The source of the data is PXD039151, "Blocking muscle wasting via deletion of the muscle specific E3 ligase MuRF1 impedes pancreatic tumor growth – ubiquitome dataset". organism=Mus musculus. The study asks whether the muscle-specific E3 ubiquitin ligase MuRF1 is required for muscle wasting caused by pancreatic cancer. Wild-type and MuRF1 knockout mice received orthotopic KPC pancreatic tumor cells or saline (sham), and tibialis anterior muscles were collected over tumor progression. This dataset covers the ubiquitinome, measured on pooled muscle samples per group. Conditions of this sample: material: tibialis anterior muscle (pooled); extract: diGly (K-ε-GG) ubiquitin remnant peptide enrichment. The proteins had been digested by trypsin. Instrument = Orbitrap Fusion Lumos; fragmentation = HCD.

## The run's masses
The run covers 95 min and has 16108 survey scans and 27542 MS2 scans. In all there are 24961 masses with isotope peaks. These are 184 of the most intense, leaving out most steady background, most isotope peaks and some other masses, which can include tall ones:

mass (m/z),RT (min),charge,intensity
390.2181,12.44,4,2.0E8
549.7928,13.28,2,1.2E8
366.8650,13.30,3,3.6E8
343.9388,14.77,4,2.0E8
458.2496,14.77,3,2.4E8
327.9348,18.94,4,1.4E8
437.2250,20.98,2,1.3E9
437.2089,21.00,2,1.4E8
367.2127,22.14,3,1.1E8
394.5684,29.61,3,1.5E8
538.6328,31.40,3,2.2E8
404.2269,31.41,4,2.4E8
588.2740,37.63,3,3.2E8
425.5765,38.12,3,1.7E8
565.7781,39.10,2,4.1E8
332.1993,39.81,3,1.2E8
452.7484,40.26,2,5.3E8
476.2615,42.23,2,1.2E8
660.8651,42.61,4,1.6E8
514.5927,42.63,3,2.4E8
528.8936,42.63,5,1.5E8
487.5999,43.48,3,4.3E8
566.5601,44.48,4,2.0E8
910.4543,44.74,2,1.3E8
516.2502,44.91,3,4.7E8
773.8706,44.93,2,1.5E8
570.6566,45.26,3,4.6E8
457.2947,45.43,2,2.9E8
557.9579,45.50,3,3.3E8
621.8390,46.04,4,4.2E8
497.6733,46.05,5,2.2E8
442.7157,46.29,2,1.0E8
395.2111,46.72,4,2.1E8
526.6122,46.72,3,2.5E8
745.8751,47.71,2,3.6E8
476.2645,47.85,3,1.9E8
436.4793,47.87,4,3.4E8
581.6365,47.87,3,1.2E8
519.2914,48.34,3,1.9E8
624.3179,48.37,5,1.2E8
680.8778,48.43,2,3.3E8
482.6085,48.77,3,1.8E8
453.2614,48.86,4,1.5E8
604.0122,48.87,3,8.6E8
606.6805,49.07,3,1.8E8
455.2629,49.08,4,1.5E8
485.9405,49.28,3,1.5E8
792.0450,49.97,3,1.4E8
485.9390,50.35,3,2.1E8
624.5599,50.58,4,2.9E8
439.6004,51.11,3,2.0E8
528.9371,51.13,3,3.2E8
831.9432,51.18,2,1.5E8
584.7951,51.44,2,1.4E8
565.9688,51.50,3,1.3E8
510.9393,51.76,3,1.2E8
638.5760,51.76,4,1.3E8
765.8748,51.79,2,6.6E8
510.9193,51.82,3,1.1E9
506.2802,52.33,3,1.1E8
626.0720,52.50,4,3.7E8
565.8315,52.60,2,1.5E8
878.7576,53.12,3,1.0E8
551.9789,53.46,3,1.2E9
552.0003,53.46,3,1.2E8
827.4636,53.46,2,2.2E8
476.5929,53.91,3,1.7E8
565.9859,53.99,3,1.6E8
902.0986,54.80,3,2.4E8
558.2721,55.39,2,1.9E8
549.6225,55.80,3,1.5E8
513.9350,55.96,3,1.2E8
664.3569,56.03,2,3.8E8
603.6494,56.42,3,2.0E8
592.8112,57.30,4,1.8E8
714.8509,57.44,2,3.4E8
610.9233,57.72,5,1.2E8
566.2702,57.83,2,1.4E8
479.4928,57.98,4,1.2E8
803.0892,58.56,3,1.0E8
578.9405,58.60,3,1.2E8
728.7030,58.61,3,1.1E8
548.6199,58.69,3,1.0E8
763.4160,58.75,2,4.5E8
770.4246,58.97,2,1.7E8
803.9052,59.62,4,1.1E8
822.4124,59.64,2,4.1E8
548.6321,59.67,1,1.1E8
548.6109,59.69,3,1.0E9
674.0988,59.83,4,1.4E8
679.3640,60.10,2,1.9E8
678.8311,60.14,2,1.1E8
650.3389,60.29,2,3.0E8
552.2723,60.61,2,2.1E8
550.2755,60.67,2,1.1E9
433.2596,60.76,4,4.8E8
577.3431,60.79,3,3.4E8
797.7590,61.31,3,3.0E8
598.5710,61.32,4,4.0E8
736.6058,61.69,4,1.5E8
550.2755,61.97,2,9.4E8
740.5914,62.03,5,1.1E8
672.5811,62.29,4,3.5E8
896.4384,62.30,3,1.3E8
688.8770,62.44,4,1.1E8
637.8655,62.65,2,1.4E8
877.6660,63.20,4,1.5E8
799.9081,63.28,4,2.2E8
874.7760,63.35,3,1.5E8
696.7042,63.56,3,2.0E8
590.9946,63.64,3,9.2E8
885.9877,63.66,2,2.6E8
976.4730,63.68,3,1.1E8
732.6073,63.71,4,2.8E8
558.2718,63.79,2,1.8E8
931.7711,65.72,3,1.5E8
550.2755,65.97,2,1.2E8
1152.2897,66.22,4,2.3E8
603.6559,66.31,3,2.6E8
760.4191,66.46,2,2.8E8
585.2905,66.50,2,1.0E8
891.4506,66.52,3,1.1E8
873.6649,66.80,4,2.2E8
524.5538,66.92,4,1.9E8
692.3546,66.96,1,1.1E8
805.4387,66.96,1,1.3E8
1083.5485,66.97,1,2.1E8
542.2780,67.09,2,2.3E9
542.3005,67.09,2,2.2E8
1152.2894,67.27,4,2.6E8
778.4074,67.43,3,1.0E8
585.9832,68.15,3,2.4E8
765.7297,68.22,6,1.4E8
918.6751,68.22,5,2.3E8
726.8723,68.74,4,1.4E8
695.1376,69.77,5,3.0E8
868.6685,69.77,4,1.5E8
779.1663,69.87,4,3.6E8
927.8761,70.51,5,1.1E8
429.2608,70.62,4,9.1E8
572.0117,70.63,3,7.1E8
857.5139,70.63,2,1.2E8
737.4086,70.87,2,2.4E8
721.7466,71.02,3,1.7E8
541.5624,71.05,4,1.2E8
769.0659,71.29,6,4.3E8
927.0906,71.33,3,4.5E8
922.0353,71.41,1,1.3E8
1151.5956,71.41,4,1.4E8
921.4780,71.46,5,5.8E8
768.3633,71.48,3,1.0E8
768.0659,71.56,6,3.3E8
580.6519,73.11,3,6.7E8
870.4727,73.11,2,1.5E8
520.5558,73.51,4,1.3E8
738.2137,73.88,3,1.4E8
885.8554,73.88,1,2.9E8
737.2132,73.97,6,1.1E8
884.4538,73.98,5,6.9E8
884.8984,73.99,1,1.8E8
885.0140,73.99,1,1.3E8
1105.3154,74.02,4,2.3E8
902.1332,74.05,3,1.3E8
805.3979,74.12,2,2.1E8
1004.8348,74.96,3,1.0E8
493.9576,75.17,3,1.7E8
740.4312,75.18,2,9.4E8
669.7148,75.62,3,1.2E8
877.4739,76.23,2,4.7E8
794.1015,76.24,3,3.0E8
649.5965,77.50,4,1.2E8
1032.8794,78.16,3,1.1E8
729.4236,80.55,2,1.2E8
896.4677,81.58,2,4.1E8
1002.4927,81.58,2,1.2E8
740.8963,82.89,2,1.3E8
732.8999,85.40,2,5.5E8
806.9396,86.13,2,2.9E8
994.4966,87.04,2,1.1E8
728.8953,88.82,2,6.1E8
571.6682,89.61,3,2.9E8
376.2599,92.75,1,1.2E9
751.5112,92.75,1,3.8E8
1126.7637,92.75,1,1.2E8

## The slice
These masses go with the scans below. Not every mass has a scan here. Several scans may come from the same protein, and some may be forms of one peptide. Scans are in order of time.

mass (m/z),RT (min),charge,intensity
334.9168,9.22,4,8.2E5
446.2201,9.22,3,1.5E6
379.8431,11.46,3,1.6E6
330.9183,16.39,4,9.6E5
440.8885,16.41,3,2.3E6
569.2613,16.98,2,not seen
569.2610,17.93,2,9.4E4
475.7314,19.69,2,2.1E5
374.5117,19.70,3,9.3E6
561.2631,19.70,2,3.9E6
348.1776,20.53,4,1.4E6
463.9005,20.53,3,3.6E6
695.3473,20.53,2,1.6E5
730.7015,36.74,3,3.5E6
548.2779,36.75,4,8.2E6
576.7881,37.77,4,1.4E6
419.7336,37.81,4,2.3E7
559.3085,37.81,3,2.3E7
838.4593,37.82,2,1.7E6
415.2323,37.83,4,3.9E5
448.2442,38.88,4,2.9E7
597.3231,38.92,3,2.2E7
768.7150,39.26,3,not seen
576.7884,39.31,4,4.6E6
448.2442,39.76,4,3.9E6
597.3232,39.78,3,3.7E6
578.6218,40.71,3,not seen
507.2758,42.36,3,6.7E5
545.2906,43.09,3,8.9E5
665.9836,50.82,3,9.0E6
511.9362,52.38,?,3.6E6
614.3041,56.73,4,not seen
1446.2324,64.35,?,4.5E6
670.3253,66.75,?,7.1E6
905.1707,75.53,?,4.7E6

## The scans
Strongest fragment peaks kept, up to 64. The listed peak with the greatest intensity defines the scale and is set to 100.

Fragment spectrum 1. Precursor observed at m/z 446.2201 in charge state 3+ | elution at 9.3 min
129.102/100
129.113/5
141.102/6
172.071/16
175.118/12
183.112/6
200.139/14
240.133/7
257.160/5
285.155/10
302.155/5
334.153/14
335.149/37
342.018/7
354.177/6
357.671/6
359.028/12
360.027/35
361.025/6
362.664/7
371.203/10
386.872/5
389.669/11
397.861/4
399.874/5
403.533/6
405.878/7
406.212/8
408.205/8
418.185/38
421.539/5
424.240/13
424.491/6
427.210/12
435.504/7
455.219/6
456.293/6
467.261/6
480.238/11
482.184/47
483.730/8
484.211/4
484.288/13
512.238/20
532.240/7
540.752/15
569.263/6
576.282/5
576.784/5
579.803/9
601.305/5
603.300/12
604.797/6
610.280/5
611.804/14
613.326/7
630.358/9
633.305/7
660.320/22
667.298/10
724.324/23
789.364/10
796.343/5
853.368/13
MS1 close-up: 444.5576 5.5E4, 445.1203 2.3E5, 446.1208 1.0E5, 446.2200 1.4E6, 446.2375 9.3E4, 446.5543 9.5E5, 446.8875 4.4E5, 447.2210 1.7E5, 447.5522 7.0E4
Candidate sequences:
* AKGNLEK(+114.04)M(+15.99)C(+57.02)R	almost certain
From: Myosin-4 (Myh4, Q5SX39) (or a close relative)
What each peak is: 129.113 is imm. R, 175.118 is y1, 183.112 is b2-NH3, 200.139 is b2, 240.133 is b3-NH3, 257.160 is b3, 285.155 is int(GNL), 335.149 is y2, 354.177 is b4-NH3, 362.664 is y4^2, 371.203 is b4, 418.185 is y5-H2O^2, 456.293 is a5, 467.261 is b5-NH3, 482.184 is y3, 483.730 is y6^2, 484.288 is b5, 532.240 is y7-NH3^2, 540.752 is y7^2, 569.263 is y8^2, 601.305 is y9-CH4SO^2, 613.326 is b6, 633.305 is y9^2, 660.320 is y4-CH4SO, 724.324 is y4, 789.364 is y5-CH4SO, 853.368 is y5

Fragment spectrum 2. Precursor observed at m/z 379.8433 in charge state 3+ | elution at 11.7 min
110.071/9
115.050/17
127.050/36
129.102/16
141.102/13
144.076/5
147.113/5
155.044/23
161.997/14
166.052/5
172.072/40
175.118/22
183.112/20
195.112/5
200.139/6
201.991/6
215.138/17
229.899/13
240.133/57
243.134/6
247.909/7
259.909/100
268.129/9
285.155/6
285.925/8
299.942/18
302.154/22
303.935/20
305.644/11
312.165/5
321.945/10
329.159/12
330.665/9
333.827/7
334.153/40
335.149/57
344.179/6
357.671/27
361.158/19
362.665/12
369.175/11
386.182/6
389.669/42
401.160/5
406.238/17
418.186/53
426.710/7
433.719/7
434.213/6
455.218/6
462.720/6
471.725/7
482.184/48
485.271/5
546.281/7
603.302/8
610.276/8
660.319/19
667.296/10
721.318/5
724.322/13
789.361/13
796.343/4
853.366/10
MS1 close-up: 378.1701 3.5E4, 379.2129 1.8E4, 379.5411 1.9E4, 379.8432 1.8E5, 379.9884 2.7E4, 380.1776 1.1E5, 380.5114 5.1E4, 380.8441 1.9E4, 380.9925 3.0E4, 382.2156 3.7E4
Compared with scan 1, the neutral mass is about 199.13 Da lighter. Shared peaks include scan 1's y1, y2, y3, y4, y4^2 and y5. Shifted by that mass: that scan's b4 to 172.072 (b2 here), b5 to 285.155 (b3 here).
Candidate sequences:
* GNLEK(+114.04)M(+15.99)C(+57.02)R	almost certain
From: Myosin-4 (Myh4, Q5SX39) (or a close relative)
What each peak is: 144.076 is a2, 155.044 is b2-NH3, 172.072 is b2, 175.118 is y1, 268.129 is b3-NH3, 285.155 is b3, 330.665 is y4-CH4SO^2, 335.149 is y2, 362.665 is y4^2, 418.186 is y3-CH4SO, 482.184 is y3, 485.271 is int(LEK(+114.04)), 724.322 is y4, 789.361 is y5-CH4SO, 853.366 is y5

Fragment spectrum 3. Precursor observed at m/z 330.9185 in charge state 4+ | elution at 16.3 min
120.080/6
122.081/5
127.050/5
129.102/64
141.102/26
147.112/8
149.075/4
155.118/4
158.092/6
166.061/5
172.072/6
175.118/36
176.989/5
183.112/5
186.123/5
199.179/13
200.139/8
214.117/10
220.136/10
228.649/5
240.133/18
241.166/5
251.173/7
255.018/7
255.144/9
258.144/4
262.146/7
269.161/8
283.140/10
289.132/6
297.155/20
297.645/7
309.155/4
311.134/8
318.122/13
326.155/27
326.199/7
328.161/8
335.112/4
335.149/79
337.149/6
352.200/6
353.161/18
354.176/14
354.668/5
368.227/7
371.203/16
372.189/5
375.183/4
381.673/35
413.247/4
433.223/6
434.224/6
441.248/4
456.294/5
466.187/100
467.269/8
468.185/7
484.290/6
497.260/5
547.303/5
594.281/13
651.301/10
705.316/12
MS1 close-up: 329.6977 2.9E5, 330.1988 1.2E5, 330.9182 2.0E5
Compared with scan 1, the neutral mass is about 15.99 Da lighter. The peaks in common include that scan's b2, b4, b5, y1 and y2. Moved by the same mass, divided by the ion's charge: scan 1's y3 to 466.187, y4^2 to 354.668.
Candidate sequences:
* AKGNLEK(+114.04)MC(+57.02)R	highly likely
* AK(+114.04)GNLEKMC(+57.02)R	less likely
From: Myosin-4 (Myh4, Q5SX39) (or a close relative)
What each peak is (best match): 120.080 is b3-H2O^2, 158.092 is y1-NH3, 172.072 is int(GN), 175.118 is y1, 183.112 is b2-NH3, 186.123 is int(KG), 200.139 is b2, 240.133 is b3-NH3, 318.122 is y2-NH3, 335.149 is y2, 354.176 is b4-NH3, 354.668 is y4^2, 371.203 is b4, 372.189 is int(EK(+114.04)), 413.247 is int(KGNL), 456.294 is a5, 466.187 is y3, 467.269 is b5-NH3, 484.290 is b5

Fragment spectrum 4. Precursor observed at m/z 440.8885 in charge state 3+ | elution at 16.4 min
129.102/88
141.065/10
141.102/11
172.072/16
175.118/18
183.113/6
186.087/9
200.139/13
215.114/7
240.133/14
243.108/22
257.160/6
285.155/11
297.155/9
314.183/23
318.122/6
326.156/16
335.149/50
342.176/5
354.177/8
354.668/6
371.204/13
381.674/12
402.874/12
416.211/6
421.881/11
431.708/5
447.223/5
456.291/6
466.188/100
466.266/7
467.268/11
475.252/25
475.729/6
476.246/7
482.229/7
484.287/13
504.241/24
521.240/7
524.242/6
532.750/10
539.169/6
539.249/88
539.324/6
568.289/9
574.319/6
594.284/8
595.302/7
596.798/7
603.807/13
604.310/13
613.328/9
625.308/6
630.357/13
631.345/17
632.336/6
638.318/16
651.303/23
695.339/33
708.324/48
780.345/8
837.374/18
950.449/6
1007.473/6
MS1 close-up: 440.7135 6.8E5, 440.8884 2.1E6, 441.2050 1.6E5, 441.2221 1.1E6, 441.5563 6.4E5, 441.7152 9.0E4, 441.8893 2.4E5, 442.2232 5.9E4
Same neutral mass as scan 3, at another charge and at about the same time. Shared peaks include that scan's b2, b4, b5, y1, y2, y3 and y4^2.
Candidate sequences:
* AKGNLEK(+114.04)MC(+57.02)R	almost certain
From: Myosin-4 (Myh4, Q5SX39) (or a close relative)
What each peak is: 175.118 is y1, 183.113 is b2-NH3, 200.139 is b2, 240.133 is b3-NH3, 257.160 is b3, 285.155 is int(GNL), 318.122 is y2-NH3, 335.149 is y2, 354.177 is b4-NH3, 354.668 is y4^2, 371.204 is b4, 456.291 is a5, 466.188 is y3, 475.729 is y6^2, 484.287 is b5, 524.242 is y7-NH3^2, 532.750 is y7^2, 613.328 is b6, 625.308 is y9^2, 708.324 is y4, 837.374 is y5, 950.449 is y6
Another precursor seems to contribute: GGAGVGSM(+15.99)TK, charge 2, m/z 440.71; its peaks: 186.087 is b3, 243.108 is b4, 342.176 is b5, 482.229 is y4, 539.249 is y5, 638.318 is y6, 695.339 is y7

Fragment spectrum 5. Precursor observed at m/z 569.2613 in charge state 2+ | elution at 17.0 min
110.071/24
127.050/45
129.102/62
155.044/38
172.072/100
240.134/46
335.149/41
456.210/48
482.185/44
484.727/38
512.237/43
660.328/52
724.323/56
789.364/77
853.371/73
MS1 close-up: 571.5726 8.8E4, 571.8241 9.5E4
Same neutral mass as scan 2, in a different charge state, but 5 min later. Shared peaks include that scan's b2, y2, y3, y4 and y5.
Candidate sequences:
* GNLEK(+114.04)M(+15.99)C(+57.02)R	almost certain
From: Myosin-4 (Myh4, Q5SX39) (or a close relative)
What each peak is: 155.044 is b2-NH3, 172.072 is b2, 335.149 is y2, 482.185 is y3, 660.328 is y4-CH4SO, 724.323 is y4, 789.364 is y5-CH4SO, 853.371 is y5

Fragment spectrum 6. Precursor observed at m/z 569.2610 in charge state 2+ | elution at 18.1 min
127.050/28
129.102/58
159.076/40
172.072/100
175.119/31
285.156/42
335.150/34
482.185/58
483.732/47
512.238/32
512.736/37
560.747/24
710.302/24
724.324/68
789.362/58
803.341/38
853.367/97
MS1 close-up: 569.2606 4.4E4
Same precursor as scan 5. Recurring here: scan 5's b2, y2, y3, y4 and y5.
Candidate sequences:
* GNLEK(+114.04)M(+15.99)C(+57.02)R	almost certain
From: Myosin-4 (Myh4, Q5SX39) (or a close relative)
What each peak is: 172.072 is b2, 175.119 is y1, 285.156 is b3, 335.150 is y2, 482.185 is y3, 483.732 is y6^2, 560.747 is precursor-NH3^2, 724.324 is y4, 853.367 is y5

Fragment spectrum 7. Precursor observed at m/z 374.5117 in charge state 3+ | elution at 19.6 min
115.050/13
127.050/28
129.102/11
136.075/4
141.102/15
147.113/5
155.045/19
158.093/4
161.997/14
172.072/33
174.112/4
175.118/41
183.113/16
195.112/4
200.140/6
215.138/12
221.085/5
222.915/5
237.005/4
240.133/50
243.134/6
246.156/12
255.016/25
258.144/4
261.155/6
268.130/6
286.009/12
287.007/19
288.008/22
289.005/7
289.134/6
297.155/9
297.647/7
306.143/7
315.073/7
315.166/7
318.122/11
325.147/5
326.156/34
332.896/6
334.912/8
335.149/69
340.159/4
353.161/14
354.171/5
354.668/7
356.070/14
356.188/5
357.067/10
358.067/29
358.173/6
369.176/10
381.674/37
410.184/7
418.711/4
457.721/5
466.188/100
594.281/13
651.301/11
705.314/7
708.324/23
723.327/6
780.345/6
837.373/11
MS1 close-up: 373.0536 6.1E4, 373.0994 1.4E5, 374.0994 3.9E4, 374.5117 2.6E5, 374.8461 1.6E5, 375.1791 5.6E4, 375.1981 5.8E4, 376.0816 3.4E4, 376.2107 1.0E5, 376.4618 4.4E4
Compared with scan 6, this peptide measures about 15.99 Da lighter. Shared peaks include scan 6's b2, y1 and y2. Shifted by that mass: that scan's y3 to 466.188, y4 to 708.324, y5 to 837.373.
Candidate sequences:
* GNLEK(+114.04)MC(+57.02)R	almost certain
From: Myosin-4 (Myh4, Q5SX39) (or a close relative)
What each peak is: 155.045 is b2-NH3, 158.093 is y1-NH3, 172.072 is b2, 175.118 is y1, 268.130 is b3-NH3, 318.122 is y2-NH3, 335.149 is y2, 354.668 is y4^2, 410.184 is y5-H2O^2, 466.188 is y3, 708.324 is y4, 837.373 is y5

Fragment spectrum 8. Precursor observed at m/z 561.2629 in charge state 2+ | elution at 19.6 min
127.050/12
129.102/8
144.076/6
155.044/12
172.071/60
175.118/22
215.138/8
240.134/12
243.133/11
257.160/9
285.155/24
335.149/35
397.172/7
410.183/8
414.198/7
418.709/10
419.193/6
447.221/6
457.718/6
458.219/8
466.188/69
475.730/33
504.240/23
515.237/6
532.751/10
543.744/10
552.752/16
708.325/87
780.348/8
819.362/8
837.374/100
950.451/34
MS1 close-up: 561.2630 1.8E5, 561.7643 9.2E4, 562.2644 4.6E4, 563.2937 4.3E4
Same neutral mass as scan 7, in a different charge state and at about the same time. The peaks in common include that scan's b2, y1, y2, y3, y4 and y5.
Candidate sequences:
* GNLEK(+114.04)MC(+57.02)R	almost certain
From: Myosin-4 (Myh4, Q5SX39) (or a close relative)
What each peak is: 144.076 is a2, 155.044 is b2-NH3, 172.071 is b2, 175.118 is y1, 215.138 is int(LE-CO), 243.133 is int(LE), 257.160 is a3, 285.155 is b3, 335.149 is y2, 397.172 is b4-NH3, 410.183 is y5-H2O^2, 414.198 is b4, 466.188 is y3, 475.730 is y6^2, 532.751 is y7^2, 552.752 is precursor-NH3^2, 708.325 is y4, 819.362 is y5-H2O, 837.374 is y5, 950.451 is y6

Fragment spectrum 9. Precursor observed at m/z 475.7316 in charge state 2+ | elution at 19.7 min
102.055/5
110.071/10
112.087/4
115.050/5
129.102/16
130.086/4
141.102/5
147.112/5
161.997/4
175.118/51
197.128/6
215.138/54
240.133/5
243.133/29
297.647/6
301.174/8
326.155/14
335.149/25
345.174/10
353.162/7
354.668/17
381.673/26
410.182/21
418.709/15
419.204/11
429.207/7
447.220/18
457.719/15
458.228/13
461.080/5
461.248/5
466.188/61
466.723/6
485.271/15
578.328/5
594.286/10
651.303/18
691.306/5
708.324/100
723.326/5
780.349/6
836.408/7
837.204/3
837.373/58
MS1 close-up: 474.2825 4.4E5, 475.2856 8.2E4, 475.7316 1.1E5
Compared with scan 8, the neutral mass is about 171.06 Da lighter. The two peak together, so the shorter may have broken off the longer in the ion source. Recurring here: that scan's y1, y2 and y3.
Candidate sequences:
* NLEKMC(+57.02)R	almost certain
From: Myosin-4 (Myh4, Q5SX39) (or a close relative)
What each peak is: 102.055 is imm. E, 112.087 is imm. R-NH3, 175.118 is y1, 297.647 is y4^2, 335.149 is y2, 353.162 is y5-H2O^2, 418.709 is y6^2, 466.188 is y3, 466.723 is precursor-H2O^2, 485.271 is b4, 594.286 is y4, 723.326 is y5, 836.408 is y6

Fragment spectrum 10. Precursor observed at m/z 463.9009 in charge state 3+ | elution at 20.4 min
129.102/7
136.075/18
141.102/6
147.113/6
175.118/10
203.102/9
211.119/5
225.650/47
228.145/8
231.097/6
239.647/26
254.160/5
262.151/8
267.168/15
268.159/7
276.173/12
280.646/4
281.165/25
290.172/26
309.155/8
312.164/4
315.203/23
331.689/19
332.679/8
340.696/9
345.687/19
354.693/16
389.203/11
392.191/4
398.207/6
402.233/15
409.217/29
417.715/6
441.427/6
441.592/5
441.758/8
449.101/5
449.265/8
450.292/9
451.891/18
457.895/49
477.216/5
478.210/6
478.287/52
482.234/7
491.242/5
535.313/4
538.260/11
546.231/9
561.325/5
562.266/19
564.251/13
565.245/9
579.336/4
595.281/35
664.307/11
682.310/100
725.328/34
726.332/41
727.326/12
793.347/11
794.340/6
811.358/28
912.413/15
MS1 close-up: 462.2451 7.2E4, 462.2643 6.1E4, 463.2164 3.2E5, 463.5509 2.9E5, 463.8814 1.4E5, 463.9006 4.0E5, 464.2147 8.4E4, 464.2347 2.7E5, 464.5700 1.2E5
Candidate sequences:
* ARLHTESGEFSR	almost certain
From: Myosin-4 (Myh4, Q5SX39)
What each peak is: 175.118 is y1, 203.102 is int(TE-CO), 211.119 is b2-NH3, 228.145 is b2, 231.097 is int(TE), 239.647 is b4^2, 262.151 is y2, 281.165 is b5-H2O^2, 290.172 is b5^2, 345.687 is b6-H2O^2, 354.693 is b6^2, 389.203 is b7-H2O^2, 392.191 is y3-NH3, 398.207 is b7^2, 409.217 is y3, 417.715 is b8-H2O^2, 450.292 is a4, 457.895 is precursor-H2O^3, 478.287 is b4, 482.234 is b9-H2O^2, 491.242 is b9^2, 538.260 is y4, 561.325 is b5-H2O, 579.336 is b5, 595.281 is y5, 664.307 is y6-H2O, 682.310 is y6, 793.347 is y7-H2O, 794.340 is y7-NH3, 811.358 is y7, 912.413 is y8

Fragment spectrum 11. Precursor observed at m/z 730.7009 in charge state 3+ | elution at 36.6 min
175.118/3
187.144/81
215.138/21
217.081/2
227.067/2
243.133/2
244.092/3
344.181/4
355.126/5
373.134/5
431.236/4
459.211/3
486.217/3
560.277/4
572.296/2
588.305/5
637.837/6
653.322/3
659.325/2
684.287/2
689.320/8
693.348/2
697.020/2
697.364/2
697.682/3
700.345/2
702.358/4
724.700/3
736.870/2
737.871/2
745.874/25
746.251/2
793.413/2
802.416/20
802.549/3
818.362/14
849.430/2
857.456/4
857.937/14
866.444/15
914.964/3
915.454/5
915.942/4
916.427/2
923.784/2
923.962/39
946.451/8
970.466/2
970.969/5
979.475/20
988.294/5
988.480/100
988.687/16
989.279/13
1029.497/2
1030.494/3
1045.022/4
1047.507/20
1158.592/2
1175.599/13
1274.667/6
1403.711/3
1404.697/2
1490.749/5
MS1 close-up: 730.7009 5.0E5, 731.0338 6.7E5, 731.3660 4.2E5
Candidate sequences:
* TLEDQLSEVKTKEEEQQR	almost certain
From: Myosin-4 (Myh4, Q5SX39)
What each peak is: 175.118 is y1, 187.144 is a2, 215.138 is b2, 217.081 is int(SE), 243.133 is int(LE), 244.092 is int(DQ), 344.181 is b3, 355.126 is int(EDQ-H2O), 373.134 is int(EDQ), 431.236 is y3, 459.211 is b4, 486.217 is int(LEDQ), 560.277 is y4, 572.296 is b10^2, 588.305 is y9^2, 637.837 is y10^2, 659.325 is y16^3, 689.320 is y5, 693.348 is y11-H2O^2, 697.020 is y17^3, 700.345 is b6, 702.358 is y11^2, 724.700 is precursor-H2O^3, 736.870 is y12-H2O^2, 745.874 is y12^2, 793.413 is y13-H2O^2, 802.416 is y13^2, 818.362 is y6, 857.937 is y14-NH3^2, 866.444 is y14^2, 915.454 is y15-NH3^2, 916.427 is b8, 923.962 is y15^2, 946.451 is y7, 979.475 is y16-H2O^2, 988.480 is y16^2, 1029.497 is y8-H2O, 1045.022 is y17^2, 1047.507 is y8, 1175.599 is y9, 1274.667 is y10, 1403.711 is y11, 1490.749 is y12

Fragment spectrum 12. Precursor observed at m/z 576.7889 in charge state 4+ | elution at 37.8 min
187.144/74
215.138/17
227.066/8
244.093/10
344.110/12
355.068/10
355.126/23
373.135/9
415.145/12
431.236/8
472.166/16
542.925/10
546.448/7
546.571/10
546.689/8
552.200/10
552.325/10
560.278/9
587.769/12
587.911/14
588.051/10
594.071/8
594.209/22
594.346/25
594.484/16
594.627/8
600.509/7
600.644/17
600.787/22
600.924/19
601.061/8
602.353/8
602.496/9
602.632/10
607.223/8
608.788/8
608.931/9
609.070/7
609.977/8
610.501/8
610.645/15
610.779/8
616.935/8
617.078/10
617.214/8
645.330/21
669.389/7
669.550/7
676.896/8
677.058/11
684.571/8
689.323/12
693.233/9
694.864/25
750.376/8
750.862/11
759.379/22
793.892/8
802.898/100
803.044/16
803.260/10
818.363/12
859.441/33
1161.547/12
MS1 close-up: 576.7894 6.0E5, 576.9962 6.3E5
Compared with scan 11, this peptide measures about 114.05 Da heavier. The peaks in common include scan 11's b2, y3, y4, y5 and y6. Moved by the same mass, divided by the ion's charge: that scan's y8 to 1161.547, y9^2 to 645.330, y10^2 to 694.864, y11^2 to 759.379, y12^2 to 802.898.
Candidate sequences:
* TLEDQLSEVKTK(+114.04)EEEQQR	highly likely
* TLEDQLSEVK(+114.04)TKEEEQQR	less likely
From: Myosin-4 (Myh4, Q5SX39)
What each peak is (best match): 187.144 is a2, 215.138 is b2, 244.093 is int(DQ), 355.126 is int(EDQ-H2O), 373.135 is int(EDQ), 431.236 is y3, 560.278 is y4, 645.330 is y9^2, 689.323 is y5, 694.864 is y10^2, 750.376 is y11-H2O^2, 750.862 is y11-NH3^2, 759.379 is y11^2, 793.892 is y12-H2O^2, 802.898 is y12^2, 818.363 is y6, 859.441 is y13^2, 1161.547 is y8

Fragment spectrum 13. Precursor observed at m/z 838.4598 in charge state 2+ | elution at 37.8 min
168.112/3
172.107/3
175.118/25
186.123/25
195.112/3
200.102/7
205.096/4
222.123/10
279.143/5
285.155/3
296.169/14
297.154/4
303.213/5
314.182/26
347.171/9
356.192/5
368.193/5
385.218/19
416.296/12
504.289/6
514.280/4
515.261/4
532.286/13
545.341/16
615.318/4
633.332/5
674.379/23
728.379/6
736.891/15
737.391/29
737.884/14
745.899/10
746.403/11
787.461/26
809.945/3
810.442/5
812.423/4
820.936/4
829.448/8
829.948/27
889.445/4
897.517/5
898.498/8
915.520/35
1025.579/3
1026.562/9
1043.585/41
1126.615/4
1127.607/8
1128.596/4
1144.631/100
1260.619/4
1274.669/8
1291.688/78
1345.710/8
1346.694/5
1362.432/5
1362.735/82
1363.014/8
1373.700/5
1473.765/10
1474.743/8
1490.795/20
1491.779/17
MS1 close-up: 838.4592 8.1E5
Candidate sequences:
* GKQAFTQQIEELKR	almost certain
From: Myosin-4 (Myh4, Q5SX39) (or a close relative)
What each peak is: 168.112 is b2-H2O, 172.107 is int(QA-CO), 175.118 is y1, 186.123 is b2, 200.102 is int(QA), 296.169 is b3-H2O, 297.154 is b3-NH3, 303.213 is y2, 314.182 is b3, 347.171 is int(QAF), 368.193 is b4-NH3, 385.218 is b4, 416.296 is y3, 504.289 is a5, 514.280 is b5-H2O, 515.261 is b5-NH3, 532.286 is b5, 545.341 is y4, 615.318 is b6-H2O, 633.332 is b6, 674.379 is y5, 736.891 is y12-H2O^2, 737.391 is y12-NH3^2, 745.899 is y12^2, 746.403 is y12^2 iso1, 787.461 is y6, 809.945 is y13^2, 810.442 is y13^2 iso1, 829.448 is precursor-H2O^2, 829.948 is precursor-NH3^2, 889.445 is b8, 897.517 is y7-H2O, 898.498 is y7-NH3, 915.520 is y7, 1025.579 is y8-H2O, 1026.562 is y8-NH3, 1043.585 is y8, 1126.615 is y9-H2O, 1127.607 is y9-NH3, 1144.631 is y9, 1260.619 is b11, 1274.669 is y10-NH3, 1291.688 is y10, 1345.710 is y11-NH3, 1362.735 is y11, 1373.700 is b12, 1473.765 is y12-NH3, 1490.795 is y12

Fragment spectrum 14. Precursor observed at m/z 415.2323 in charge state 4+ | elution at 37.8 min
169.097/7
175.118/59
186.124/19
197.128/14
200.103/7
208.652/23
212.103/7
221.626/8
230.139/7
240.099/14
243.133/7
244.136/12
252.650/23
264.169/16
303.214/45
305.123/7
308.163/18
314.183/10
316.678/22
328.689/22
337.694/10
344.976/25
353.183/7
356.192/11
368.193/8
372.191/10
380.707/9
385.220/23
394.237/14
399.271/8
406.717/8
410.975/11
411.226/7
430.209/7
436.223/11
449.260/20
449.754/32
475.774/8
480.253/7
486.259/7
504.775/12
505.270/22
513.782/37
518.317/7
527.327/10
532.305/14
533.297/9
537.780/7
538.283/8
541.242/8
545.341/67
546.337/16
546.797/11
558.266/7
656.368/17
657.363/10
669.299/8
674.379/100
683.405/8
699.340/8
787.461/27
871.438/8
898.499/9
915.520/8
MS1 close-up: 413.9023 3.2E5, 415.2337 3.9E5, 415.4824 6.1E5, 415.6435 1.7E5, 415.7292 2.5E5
Compared with scan 13, the neutral mass is about 18.00 Da lighter. Recurring here: that scan's b3, b4, y1, y2, y4, y5, y6 and y7. Moved by the same mass: scan 13's b8 to 871.438.
Candidate sequences:
* GKQAFT(-18.01)QQIEELKR	highly likely
From: Myosin-4 (Myh4, Q5SX39) (or a close relative)
What each peak is: 169.097 is b2-NH3, 175.118 is y1, 186.124 is b2, 200.103 is int(QA), 208.652 is y3^2, 212.103 is int(T(-18.01)Q), 243.133 is int(IE), 264.169 is y4-H2O^2, 303.214 is y2, 308.163 is b6^2, 314.183 is b3, 328.689 is y5-H2O^2, 337.694 is y5^2, 368.193 is b4-NH3, 372.191 is b7^2, 385.220 is b4, 394.237 is y6^2, 399.271 is y3-NH3, 410.975 is precursor-NH3^4, 411.226 is precursor-NH3^4 iso1, 430.209 is int(QAFT(-18.01)), 436.223 is b8^2, 449.260 is y7-H2O^2, 449.754 is y7-NH3^2, 513.782 is y8-NH3^2, 527.327 is y4-H2O, 545.341 is y4, 656.368 is y5-H2O, 657.363 is y5-NH3, 674.379 is y5, 787.461 is y6, 871.438 is b8, 898.499 is y7-NH3, 915.520 is y7

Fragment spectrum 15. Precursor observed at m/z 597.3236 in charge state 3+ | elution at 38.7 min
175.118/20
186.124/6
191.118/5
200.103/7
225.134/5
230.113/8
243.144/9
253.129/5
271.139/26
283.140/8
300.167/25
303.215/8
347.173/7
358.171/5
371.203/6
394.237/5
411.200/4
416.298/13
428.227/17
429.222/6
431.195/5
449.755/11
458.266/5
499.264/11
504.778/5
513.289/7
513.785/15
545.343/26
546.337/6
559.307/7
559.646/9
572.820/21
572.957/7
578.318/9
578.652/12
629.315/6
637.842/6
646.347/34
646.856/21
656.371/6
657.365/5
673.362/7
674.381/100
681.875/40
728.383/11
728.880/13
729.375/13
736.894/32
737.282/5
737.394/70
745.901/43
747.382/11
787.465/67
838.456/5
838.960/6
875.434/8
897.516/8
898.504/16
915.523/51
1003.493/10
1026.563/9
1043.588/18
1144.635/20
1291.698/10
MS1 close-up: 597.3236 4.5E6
Relative to scan 13, the neutral mass is about 114.04 Da heavier. Recurring here: that scan's y4, y5, y6, y7, y8, y9, y10 and y12^2. Moved by the same mass: that scan's b2 to 300.167, b3 to 428.227, b4 to 499.264, b6 to 747.382, b8 to 1003.493.
Candidate sequences:
* GK(+114.04)QAFTQQIEELKR	almost certain
From: Myosin-4 (Myh4, Q5SX39) (or a close relative)
What each peak is: 175.118 is y1, 200.103 is int(QA), 230.113 is int(TQ), 283.140 is b2-NH3, 300.167 is b2, 303.215 is y2, 347.173 is int(QAF), 358.171 is int(TQQ), 371.203 is int(K(+114.04)Q), 394.237 is y6^2, 411.200 is b3-NH3, 416.298 is y3, 428.227 is b3, 429.222 is b7-H2O^2, 449.755 is y7-NH3^2, 458.266 is y7^2, 499.264 is b4, 513.289 is y8-H2O^2, 513.785 is y8-NH3^2, 545.343 is y4, 572.820 is y9^2, 578.318 is y13^3, 578.652 is y13^3 iso1, 629.315 is b5-NH3, 637.842 is y10-NH3^2, 646.347 is y10^2, 656.371 is y5-H2O, 657.365 is y5-NH3, 673.362 is y11-NH3^2, 674.381 is y5, 681.875 is y11^2, 729.375 is b6-H2O, 736.894 is y12-H2O^2, 737.394 is y12-NH3^2, 745.901 is y12^2, 747.382 is b6, 787.465 is y6, 875.434 is b7, 897.516 is y7-H2O, 898.504 is y7-NH3, 915.523 is y7, 1003.493 is b8, 1026.563 is y8-NH3, 1043.588 is y8, 1144.635 is y9, 1291.698 is y10

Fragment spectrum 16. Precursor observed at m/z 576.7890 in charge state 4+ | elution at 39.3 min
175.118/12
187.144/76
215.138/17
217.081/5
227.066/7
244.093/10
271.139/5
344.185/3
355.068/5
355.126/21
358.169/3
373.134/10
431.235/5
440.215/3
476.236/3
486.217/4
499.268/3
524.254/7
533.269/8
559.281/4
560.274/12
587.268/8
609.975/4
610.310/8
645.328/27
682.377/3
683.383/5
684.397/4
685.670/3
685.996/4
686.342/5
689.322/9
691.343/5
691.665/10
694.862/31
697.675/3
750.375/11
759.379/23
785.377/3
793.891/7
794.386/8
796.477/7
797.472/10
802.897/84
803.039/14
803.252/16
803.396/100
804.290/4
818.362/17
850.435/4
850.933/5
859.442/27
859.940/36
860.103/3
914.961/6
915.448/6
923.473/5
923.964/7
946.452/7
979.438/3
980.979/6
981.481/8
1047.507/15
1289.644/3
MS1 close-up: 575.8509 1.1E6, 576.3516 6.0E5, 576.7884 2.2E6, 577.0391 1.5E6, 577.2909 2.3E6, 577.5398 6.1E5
Same precursor as scan 12. A modification may sit on another residue here, which would move the fragments between the two sites. The peaks in common include that scan's y4, y5, y6, y9^2, y10^2, y11^2, y12^2 and y13^2.
Candidate sequences:
* TLEDQLSEVK(+114.04)TKEEEQQR	almost certain
From: Myosin-4 (Myh4, Q5SX39)
What each peak is: 175.118 is y1, 187.144 is a2, 215.138 is b2, 217.081 is int(SE), 244.093 is int(DQ), 344.185 is b3, 355.126 is int(EDQ-H2O), 373.134 is int(EDQ), 431.235 is y3, 486.217 is int(LEDQ), 524.254 is y8^2, 560.274 is y4, 587.268 is b5, 645.328 is y9^2, 686.342 is y10-NH3^2, 689.322 is y5, 694.862 is y10^2, 750.375 is y11-H2O^2, 759.379 is y11^2, 793.891 is y12-H2O^2, 794.386 is y12-NH3^2, 802.897 is y12^2, 803.396 is y12^2 iso1, 818.362 is y6, 850.435 is y13-H2O^2, 850.933 is y13-NH3^2, 859.442 is y13^2, 859.940 is y13^2 iso1, 914.961 is y14-NH3^2, 923.473 is y14^2, 946.452 is y7, 980.979 is y15^2, 981.481 is y15^2 iso1, 1047.507 is y8, 1289.644 is y9

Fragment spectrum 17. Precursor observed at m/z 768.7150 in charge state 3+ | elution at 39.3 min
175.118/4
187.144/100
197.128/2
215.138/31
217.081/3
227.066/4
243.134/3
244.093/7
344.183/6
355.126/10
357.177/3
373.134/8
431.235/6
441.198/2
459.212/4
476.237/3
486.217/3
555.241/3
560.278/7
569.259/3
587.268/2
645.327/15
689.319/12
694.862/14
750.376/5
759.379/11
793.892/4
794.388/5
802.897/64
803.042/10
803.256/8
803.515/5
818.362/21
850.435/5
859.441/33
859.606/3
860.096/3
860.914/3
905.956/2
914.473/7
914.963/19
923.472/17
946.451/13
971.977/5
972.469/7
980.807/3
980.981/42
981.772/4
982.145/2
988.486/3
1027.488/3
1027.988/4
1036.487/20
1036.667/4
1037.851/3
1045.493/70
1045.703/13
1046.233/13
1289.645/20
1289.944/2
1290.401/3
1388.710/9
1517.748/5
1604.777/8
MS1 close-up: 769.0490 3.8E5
The same neutral mass as scan 12, in a different charge state. A modification may sit on another residue here, which would move the fragments between the two sites. Shared peaks include that scan's y4, y5, y6, y9^2, y10^2, y11^2, y12^2 and y13^2.
Candidate sequences:
* TLEDQLSEVK(+114.04)TKEEEQQR	highly likely
From: Myosin-4 (Myh4, Q5SX39)
What each peak is: 175.118 is y1, 187.144 is a2, 197.128 is b2-H2O, 215.138 is b2, 217.081 is int(SE), 243.134 is int(LE), 244.093 is int(DQ), 344.183 is b3, 355.126 is int(EDQ-H2O), 357.177 is int(DQL), 373.134 is int(EDQ), 431.235 is y3, 441.198 is b4-H2O, 459.212 is b4, 486.217 is int(LEDQ), 560.278 is y4, 569.259 is b5-H2O, 587.268 is b5, 645.327 is y9^2, 689.319 is y5, 694.862 is y10^2, 750.376 is y11-H2O^2, 759.379 is y11^2, 793.892 is y12-H2O^2, 794.388 is y12-NH3^2, 802.897 is y12^2, 818.362 is y6, 850.435 is y13-H2O^2, 859.441 is y13^2, 914.473 is y14-H2O^2, 914.963 is y14-NH3^2, 923.472 is y14^2, 946.451 is y7, 971.977 is y15-H2O^2, 972.469 is y15-NH3^2, 980.981 is y15^2, 1036.487 is y16-H2O^2, 1045.493 is y16^2, 1289.645 is y9, 1388.710 is y10, 1517.748 is y11, 1604.777 is y12

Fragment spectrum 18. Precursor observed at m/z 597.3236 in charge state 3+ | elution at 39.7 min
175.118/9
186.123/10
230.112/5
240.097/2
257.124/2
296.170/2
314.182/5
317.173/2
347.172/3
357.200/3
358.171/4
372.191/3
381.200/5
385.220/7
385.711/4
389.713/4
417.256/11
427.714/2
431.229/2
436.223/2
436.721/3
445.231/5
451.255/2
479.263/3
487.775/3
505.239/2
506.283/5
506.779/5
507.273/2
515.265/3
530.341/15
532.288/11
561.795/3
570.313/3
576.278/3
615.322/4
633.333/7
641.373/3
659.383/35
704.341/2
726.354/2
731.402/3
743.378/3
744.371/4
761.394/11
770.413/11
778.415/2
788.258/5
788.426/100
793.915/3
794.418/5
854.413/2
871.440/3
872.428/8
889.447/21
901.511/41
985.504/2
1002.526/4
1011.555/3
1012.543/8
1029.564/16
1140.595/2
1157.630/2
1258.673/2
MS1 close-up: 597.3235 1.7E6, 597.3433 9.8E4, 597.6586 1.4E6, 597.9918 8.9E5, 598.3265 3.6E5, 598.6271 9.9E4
Compared with scan 13, the neutral mass is about 114.04 Da heavier. Recurring here: that scan's b2, b3, b4, b5, b6, b8 and y1. Shifted by that mass: that scan's y2 to 417.256, y3 to 530.341, y4 to 659.383, y5 to 788.426, y6 to 901.511.
Candidate sequences:
* GKQAFTQQIEELK(+114.04)R	almost certain
From: Myosin-4 (Myh4, Q5SX39) (or a close relative)
What each peak is: 175.118 is y1, 186.123 is b2, 230.112 is int(TQ), 257.124 is int(QQ), 296.170 is b3-H2O, 314.182 is b3, 317.173 is b6^2, 347.172 is int(QAF), 358.171 is int(TQQ), 372.191 is b7-H2O^2, 381.200 is b7^2, 385.220 is b4, 385.711 is y5-H2O^2, 417.256 is y2, 436.223 is b8-H2O^2, 436.721 is b8-NH3^2, 445.231 is b8^2, 451.255 is y6^2, 505.239 is int(FTQQ), 506.283 is y7-H2O^2, 506.779 is y7-NH3^2, 515.265 is b5-NH3, 530.341 is y3, 532.288 is b5, 570.313 is y8-H2O^2, 615.322 is b6-H2O, 633.333 is b6, 641.373 is y4-H2O, 659.383 is y4, 743.378 is b7-H2O, 744.371 is b7-NH3, 761.394 is b7, 770.413 is y5-H2O, 788.426 is y5, 793.915 is y12-H2O^2, 794.418 is y12-NH3^2, 871.440 is b8-H2O, 872.428 is b8-NH3, 889.447 is b8, 901.511 is y6, 985.504 is b9-NH3, 1002.526 is b9, 1011.555 is y7-H2O, 1012.543 is y7-NH3, 1029.564 is y7, 1140.595 is y8-NH3, 1157.630 is y8, 1258.673 is y9

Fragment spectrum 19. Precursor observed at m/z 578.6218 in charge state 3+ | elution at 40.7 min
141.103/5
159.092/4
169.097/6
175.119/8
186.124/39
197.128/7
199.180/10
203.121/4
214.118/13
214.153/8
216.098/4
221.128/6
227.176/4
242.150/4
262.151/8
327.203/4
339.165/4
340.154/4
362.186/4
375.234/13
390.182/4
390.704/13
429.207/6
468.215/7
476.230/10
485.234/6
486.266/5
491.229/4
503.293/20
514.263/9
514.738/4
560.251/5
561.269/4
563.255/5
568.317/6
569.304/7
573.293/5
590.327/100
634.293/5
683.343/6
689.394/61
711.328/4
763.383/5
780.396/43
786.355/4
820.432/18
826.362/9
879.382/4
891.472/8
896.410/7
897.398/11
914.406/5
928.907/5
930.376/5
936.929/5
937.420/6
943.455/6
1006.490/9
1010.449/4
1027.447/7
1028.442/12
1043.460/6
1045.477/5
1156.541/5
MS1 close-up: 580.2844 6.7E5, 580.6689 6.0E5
Candidate sequences:
* QLDEK(+114.04)DAMVSQLSR	almost certain
From: Myosin-4 (Myh4, Q5SX39)
What each peak is: 175.119 is y1, 214.153 is a2, 216.098 is int(SQ), 242.150 is b2, 262.151 is y2, 339.165 is b3-H2O, 340.154 is b3-NH3, 375.234 is y3, 429.207 is int(K(+114.04)DA), 468.215 is b4-H2O, 486.266 is y4-NH3, 503.293 is y4, 560.251 is int(K(+114.04)DAM), 573.293 is y5-NH3, 590.327 is y5, 689.394 is y6, 711.328 is b5-NH3, 820.432 is y7, 826.362 is b6-NH3, 891.472 is y8, 896.410 is b7-H2O, 897.398 is b7-NH3, 914.406 is b7, 1006.490 is y9, 1027.447 is b8-H2O, 1028.442 is b8-NH3, 1045.477 is b8

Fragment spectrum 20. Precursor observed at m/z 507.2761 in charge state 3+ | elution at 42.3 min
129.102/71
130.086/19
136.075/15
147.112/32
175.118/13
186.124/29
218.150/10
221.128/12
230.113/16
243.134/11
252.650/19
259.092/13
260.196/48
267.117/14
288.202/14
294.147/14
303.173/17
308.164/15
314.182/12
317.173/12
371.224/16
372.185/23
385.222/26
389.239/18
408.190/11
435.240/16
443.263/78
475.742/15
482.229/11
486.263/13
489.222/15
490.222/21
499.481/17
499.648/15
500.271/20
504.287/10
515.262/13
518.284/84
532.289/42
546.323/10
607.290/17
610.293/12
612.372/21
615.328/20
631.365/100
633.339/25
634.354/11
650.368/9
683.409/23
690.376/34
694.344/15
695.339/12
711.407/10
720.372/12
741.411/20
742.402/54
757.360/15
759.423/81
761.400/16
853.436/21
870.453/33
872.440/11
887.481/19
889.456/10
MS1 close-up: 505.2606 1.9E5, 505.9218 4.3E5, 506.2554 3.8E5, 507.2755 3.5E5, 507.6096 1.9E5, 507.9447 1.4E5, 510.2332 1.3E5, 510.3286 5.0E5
Relative to scan 13, this peptide measures about 156.10 Da lighter. The peaks in common include that scan's b2, b3, b4, b5, b6 and b8. Moved by the same mass: that scan's y2 to 147.112 (y1 here), y3 to 260.196 (y2 here), y4 to 389.239 (y3 here), y5 to 518.284 (y4 here), y6 to 631.365 (y5 here).
Candidate sequences:
* GKQAFTQQIEELK	almost certain
From: Myosin-4 (Myh4, Q5SX39) (or a close relative)
What each peak is: 129.102 is y1-H2O, 130.086 is y1-NH3, 147.112 is y1, 186.124 is b2, 230.113 is int(TQ), 243.134 is int(IE), 259.092 is int(EE), 260.196 is y2, 308.164 is b6-H2O^2, 314.182 is b3, 317.173 is b6^2, 371.224 is y3-H2O, 385.222 is b4, 389.239 is y3, 435.240 is y7-H2O^2, 486.263 is y8-NH3^2, 500.271 is y4-H2O, 515.262 is b5-NH3, 518.284 is y4, 532.289 is b5, 615.328 is b6-H2O, 631.365 is y5, 633.339 is b6, 741.411 is y6-H2O, 742.402 is y6-NH3, 759.423 is y6, 761.400 is b7, 870.453 is y7-NH3, 872.440 is b8-NH3, 887.481 is y7, 889.456 is b8

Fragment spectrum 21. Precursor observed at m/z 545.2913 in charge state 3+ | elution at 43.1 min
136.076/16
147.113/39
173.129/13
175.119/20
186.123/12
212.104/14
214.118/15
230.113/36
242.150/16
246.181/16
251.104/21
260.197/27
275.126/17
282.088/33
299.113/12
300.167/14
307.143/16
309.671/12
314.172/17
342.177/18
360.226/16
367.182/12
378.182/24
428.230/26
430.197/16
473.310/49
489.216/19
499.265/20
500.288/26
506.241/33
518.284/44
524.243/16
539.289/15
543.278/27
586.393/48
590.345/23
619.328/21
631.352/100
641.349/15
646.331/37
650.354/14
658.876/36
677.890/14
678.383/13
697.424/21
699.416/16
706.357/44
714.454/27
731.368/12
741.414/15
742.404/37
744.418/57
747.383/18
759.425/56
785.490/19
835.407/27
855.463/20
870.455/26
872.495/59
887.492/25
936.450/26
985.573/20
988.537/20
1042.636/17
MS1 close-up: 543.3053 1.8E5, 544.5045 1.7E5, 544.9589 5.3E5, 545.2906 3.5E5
Against scan 20, this peptide measures about 114.05 Da heavier. Shared peaks include that scan's y1, y2, y4, y6 and y7. Shifted by that mass: scan 20's b2 to 300.167, b3 to 428.230, b4 to 499.265, b5 to 646.331, b6 to 747.383.
Candidate sequences:
* GK(+114.04)QAFTQQIEELK	almost certain
From: Myosin-4 (Myh4, Q5SX39) (or a close relative)
What each peak is: 147.113 is y1, 260.197 is y2, 300.167 is b2, 428.230 is b3, 499.265 is b4, 518.284 is y4, 539.289 is precursor-H2O^3, 646.331 is b5, 741.414 is y6-H2O, 742.404 is y6-NH3, 747.383 is b6, 759.425 is y6, 870.455 is y7-NH3, 887.492 is y7, 988.537 is y8

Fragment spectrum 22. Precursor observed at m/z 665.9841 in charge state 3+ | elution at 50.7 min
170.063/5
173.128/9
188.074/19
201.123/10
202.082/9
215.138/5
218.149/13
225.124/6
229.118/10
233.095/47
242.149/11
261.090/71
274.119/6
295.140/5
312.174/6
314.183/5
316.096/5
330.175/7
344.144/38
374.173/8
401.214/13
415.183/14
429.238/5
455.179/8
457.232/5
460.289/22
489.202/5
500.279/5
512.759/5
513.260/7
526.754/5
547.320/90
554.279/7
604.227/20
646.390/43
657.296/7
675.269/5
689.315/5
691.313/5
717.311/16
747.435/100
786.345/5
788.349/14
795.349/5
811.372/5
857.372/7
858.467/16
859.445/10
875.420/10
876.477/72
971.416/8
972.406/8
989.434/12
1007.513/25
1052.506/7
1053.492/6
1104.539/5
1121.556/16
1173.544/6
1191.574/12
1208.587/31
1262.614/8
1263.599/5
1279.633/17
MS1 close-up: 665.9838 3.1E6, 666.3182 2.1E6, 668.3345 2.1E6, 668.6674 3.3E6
Candidate sequences:
* MEIDDLASNMETVSK(+114.04)AK	almost certain
From: Myosin-4 (Myh4, Q5SX39)
What each peak is: 201.123 is y2-NH3, 202.082 is int(SN), 218.149 is y2, 229.118 is int(ID), 233.095 is a2, 261.090 is b2, 314.183 is int(K(+114.04)A), 330.175 is int(SK(+114.04)), 344.144 is int(IDD), 374.173 is b3, 401.214 is int(SK(+114.04)A), 415.183 is int(DDLA), 457.232 is int(IDDL), 460.289 is y3, 489.202 is b4, 500.279 is int(VSK(+114.04)A), 547.320 is y4, 604.227 is b5, 646.390 is y5, 689.315 is a6, 717.311 is b6, 747.435 is y6, 788.349 is b7, 857.372 is b8-H2O, 858.467 is y7-H2O, 859.445 is y7-NH3, 876.477 is y7, 971.416 is b9-H2O, 972.406 is b9-NH3, 989.434 is b9, 1007.513 is y8, 1104.539 is y9-NH3, 1121.556 is y9, 1191.574 is y10-NH3, 1208.587 is y10, 1262.614 is y11-NH3, 1279.633 is y11

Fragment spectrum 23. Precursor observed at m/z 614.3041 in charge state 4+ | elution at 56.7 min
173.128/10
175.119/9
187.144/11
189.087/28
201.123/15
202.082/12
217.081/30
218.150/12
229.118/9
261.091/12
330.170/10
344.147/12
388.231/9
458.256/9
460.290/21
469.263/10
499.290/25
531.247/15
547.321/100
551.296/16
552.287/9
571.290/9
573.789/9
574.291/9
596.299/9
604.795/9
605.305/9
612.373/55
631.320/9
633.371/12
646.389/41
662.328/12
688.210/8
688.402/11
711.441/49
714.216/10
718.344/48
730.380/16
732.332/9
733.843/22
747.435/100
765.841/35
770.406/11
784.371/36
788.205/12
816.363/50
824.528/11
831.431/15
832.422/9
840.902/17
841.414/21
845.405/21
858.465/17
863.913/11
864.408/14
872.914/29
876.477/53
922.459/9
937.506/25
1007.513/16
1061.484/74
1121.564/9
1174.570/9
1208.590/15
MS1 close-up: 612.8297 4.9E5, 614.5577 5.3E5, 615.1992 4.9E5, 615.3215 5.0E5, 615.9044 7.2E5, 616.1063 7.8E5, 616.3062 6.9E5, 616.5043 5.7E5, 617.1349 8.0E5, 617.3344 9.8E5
Candidate sequences:
* SELKMEIDDLASNMETVSK(+114.04)AK isolated at M+1	almost certain
From: Myosin-4 (Myh4, Q5SX39)
What each peak is: 189.087 is a2, 201.123 is y2-NH3, 202.082 is int(SN), 217.081 is b2, 218.150 is y2, 229.118 is int(ID), 261.091 is int(ME), 330.170 is b3, 344.147 is int(IDD), 458.256 is b4, 460.290 is y3, 531.247 is b9^2, 547.321 is y4, 552.287 is y9-H2O^2, 571.290 is b5-H2O, 596.299 is y10-NH3^2, 604.795 is y10^2, 631.320 is y11-H2O^2, 646.389 is y5, 718.344 is b6, 747.435 is y6, 831.431 is b7, 858.465 is y7-H2O, 876.477 is y7, 1007.513 is y8, 1061.484 is b9, 1121.564 is y9, 1174.570 is b10, 1208.590 is y10

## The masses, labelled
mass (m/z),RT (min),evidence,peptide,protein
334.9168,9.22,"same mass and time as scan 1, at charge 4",AKGNLEK(+114.04)M(+15.99)C(+57.02)R,Myh4 (or a close relative)
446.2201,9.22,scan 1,AKGNLEK(+114.04)M(+15.99)C(+57.02)R,Myh4 (or a close relative)
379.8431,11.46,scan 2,GNLEK(+114.04)M(+15.99)C(+57.02)R,Myh4 (or a close relative)
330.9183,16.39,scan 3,AKGNLEK(+114.04)MC(+57.02)R (site uncertain),Myh4 (or a close relative)
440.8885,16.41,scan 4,AKGNLEK(+114.04)MC(+57.02)R,Myh4 (or a close relative)
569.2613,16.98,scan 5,GNLEK(+114.04)M(+15.99)C(+57.02)R,Myh4 (or a close relative)
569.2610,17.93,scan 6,GNLEK(+114.04)M(+15.99)C(+57.02)R,Myh4 (or a close relative)
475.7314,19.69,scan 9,NLEKMC(+57.02)R,Myh4 (or a close relative)
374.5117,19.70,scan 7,GNLEK(+114.04)MC(+57.02)R,Myh4 (or a close relative)
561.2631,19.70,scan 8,GNLEK(+114.04)MC(+57.02)R,Myh4 (or a close relative)
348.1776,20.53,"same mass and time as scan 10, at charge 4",ARLHTESGEFSR,Myh4
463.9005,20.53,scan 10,ARLHTESGEFSR,Myh4
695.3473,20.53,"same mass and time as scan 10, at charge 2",ARLHTESGEFSR,Myh4
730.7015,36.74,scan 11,TLEDQLSEVKTKEEEQQR,Myh4
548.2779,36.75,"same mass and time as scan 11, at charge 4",TLEDQLSEVKTKEEEQQR,Myh4
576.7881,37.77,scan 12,TLEDQLSEVKTK(+114.04)EEEQQR (site uncertain),Myh4
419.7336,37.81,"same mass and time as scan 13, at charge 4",GKQAFTQQIEELKR,Myh4 (or a close relative)
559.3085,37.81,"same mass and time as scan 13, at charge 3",GKQAFTQQIEELKR,Myh4 (or a close relative)
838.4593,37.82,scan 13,GKQAFTQQIEELKR,Myh4 (or a close relative)
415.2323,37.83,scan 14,GKQAFT(-18.01)QQIEELKR,Myh4 (or a close relative)
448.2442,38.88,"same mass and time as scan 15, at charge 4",GK(+114.04)QAFTQQIEELKR,Myh4 (or a close relative)
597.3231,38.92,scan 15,GK(+114.04)QAFTQQIEELKR,Myh4 (or a close relative)
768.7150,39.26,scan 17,TLEDQLSEVK(+114.04)TKEEEQQR,Myh4
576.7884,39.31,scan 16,TLEDQLSEVK(+114.04)TKEEEQQR,Myh4
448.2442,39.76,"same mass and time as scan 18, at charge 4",GKQAFTQQIEELK(+114.04)R,Myh4 (or a close relative)
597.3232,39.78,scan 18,GKQAFTQQIEELK(+114.04)R,Myh4 (or a close relative)
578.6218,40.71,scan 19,QLDEK(+114.04)DAMVSQLSR,Myh4
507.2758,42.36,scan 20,GKQAFTQQIEELK,Myh4 (or a close relative)
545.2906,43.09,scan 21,GK(+114.04)QAFTQQIEELK,Myh4 (or a close relative)
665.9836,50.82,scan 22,MEIDDLASNMETVSK(+114.04)AK,Myh4
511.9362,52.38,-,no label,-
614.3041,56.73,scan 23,SELKMEIDDLASNMETVSK(+114.04)AK isolated at M+1,Myh4
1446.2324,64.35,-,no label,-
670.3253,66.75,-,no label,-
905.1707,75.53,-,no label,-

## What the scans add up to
- Scans 1, 2, 3, 4, 5, 6, 7, 8, 9, 10, 11, 12, 13, 14, 15, 16, 17, 18, 19, 20, 21, 22 and 23: 10 peptides of Myosin-4 (Myh4, Q5SX39). These scans cover residues 1226-1272 and 1282-1321 of its 1939 residues. 5 of the peptides could also come from a close relative.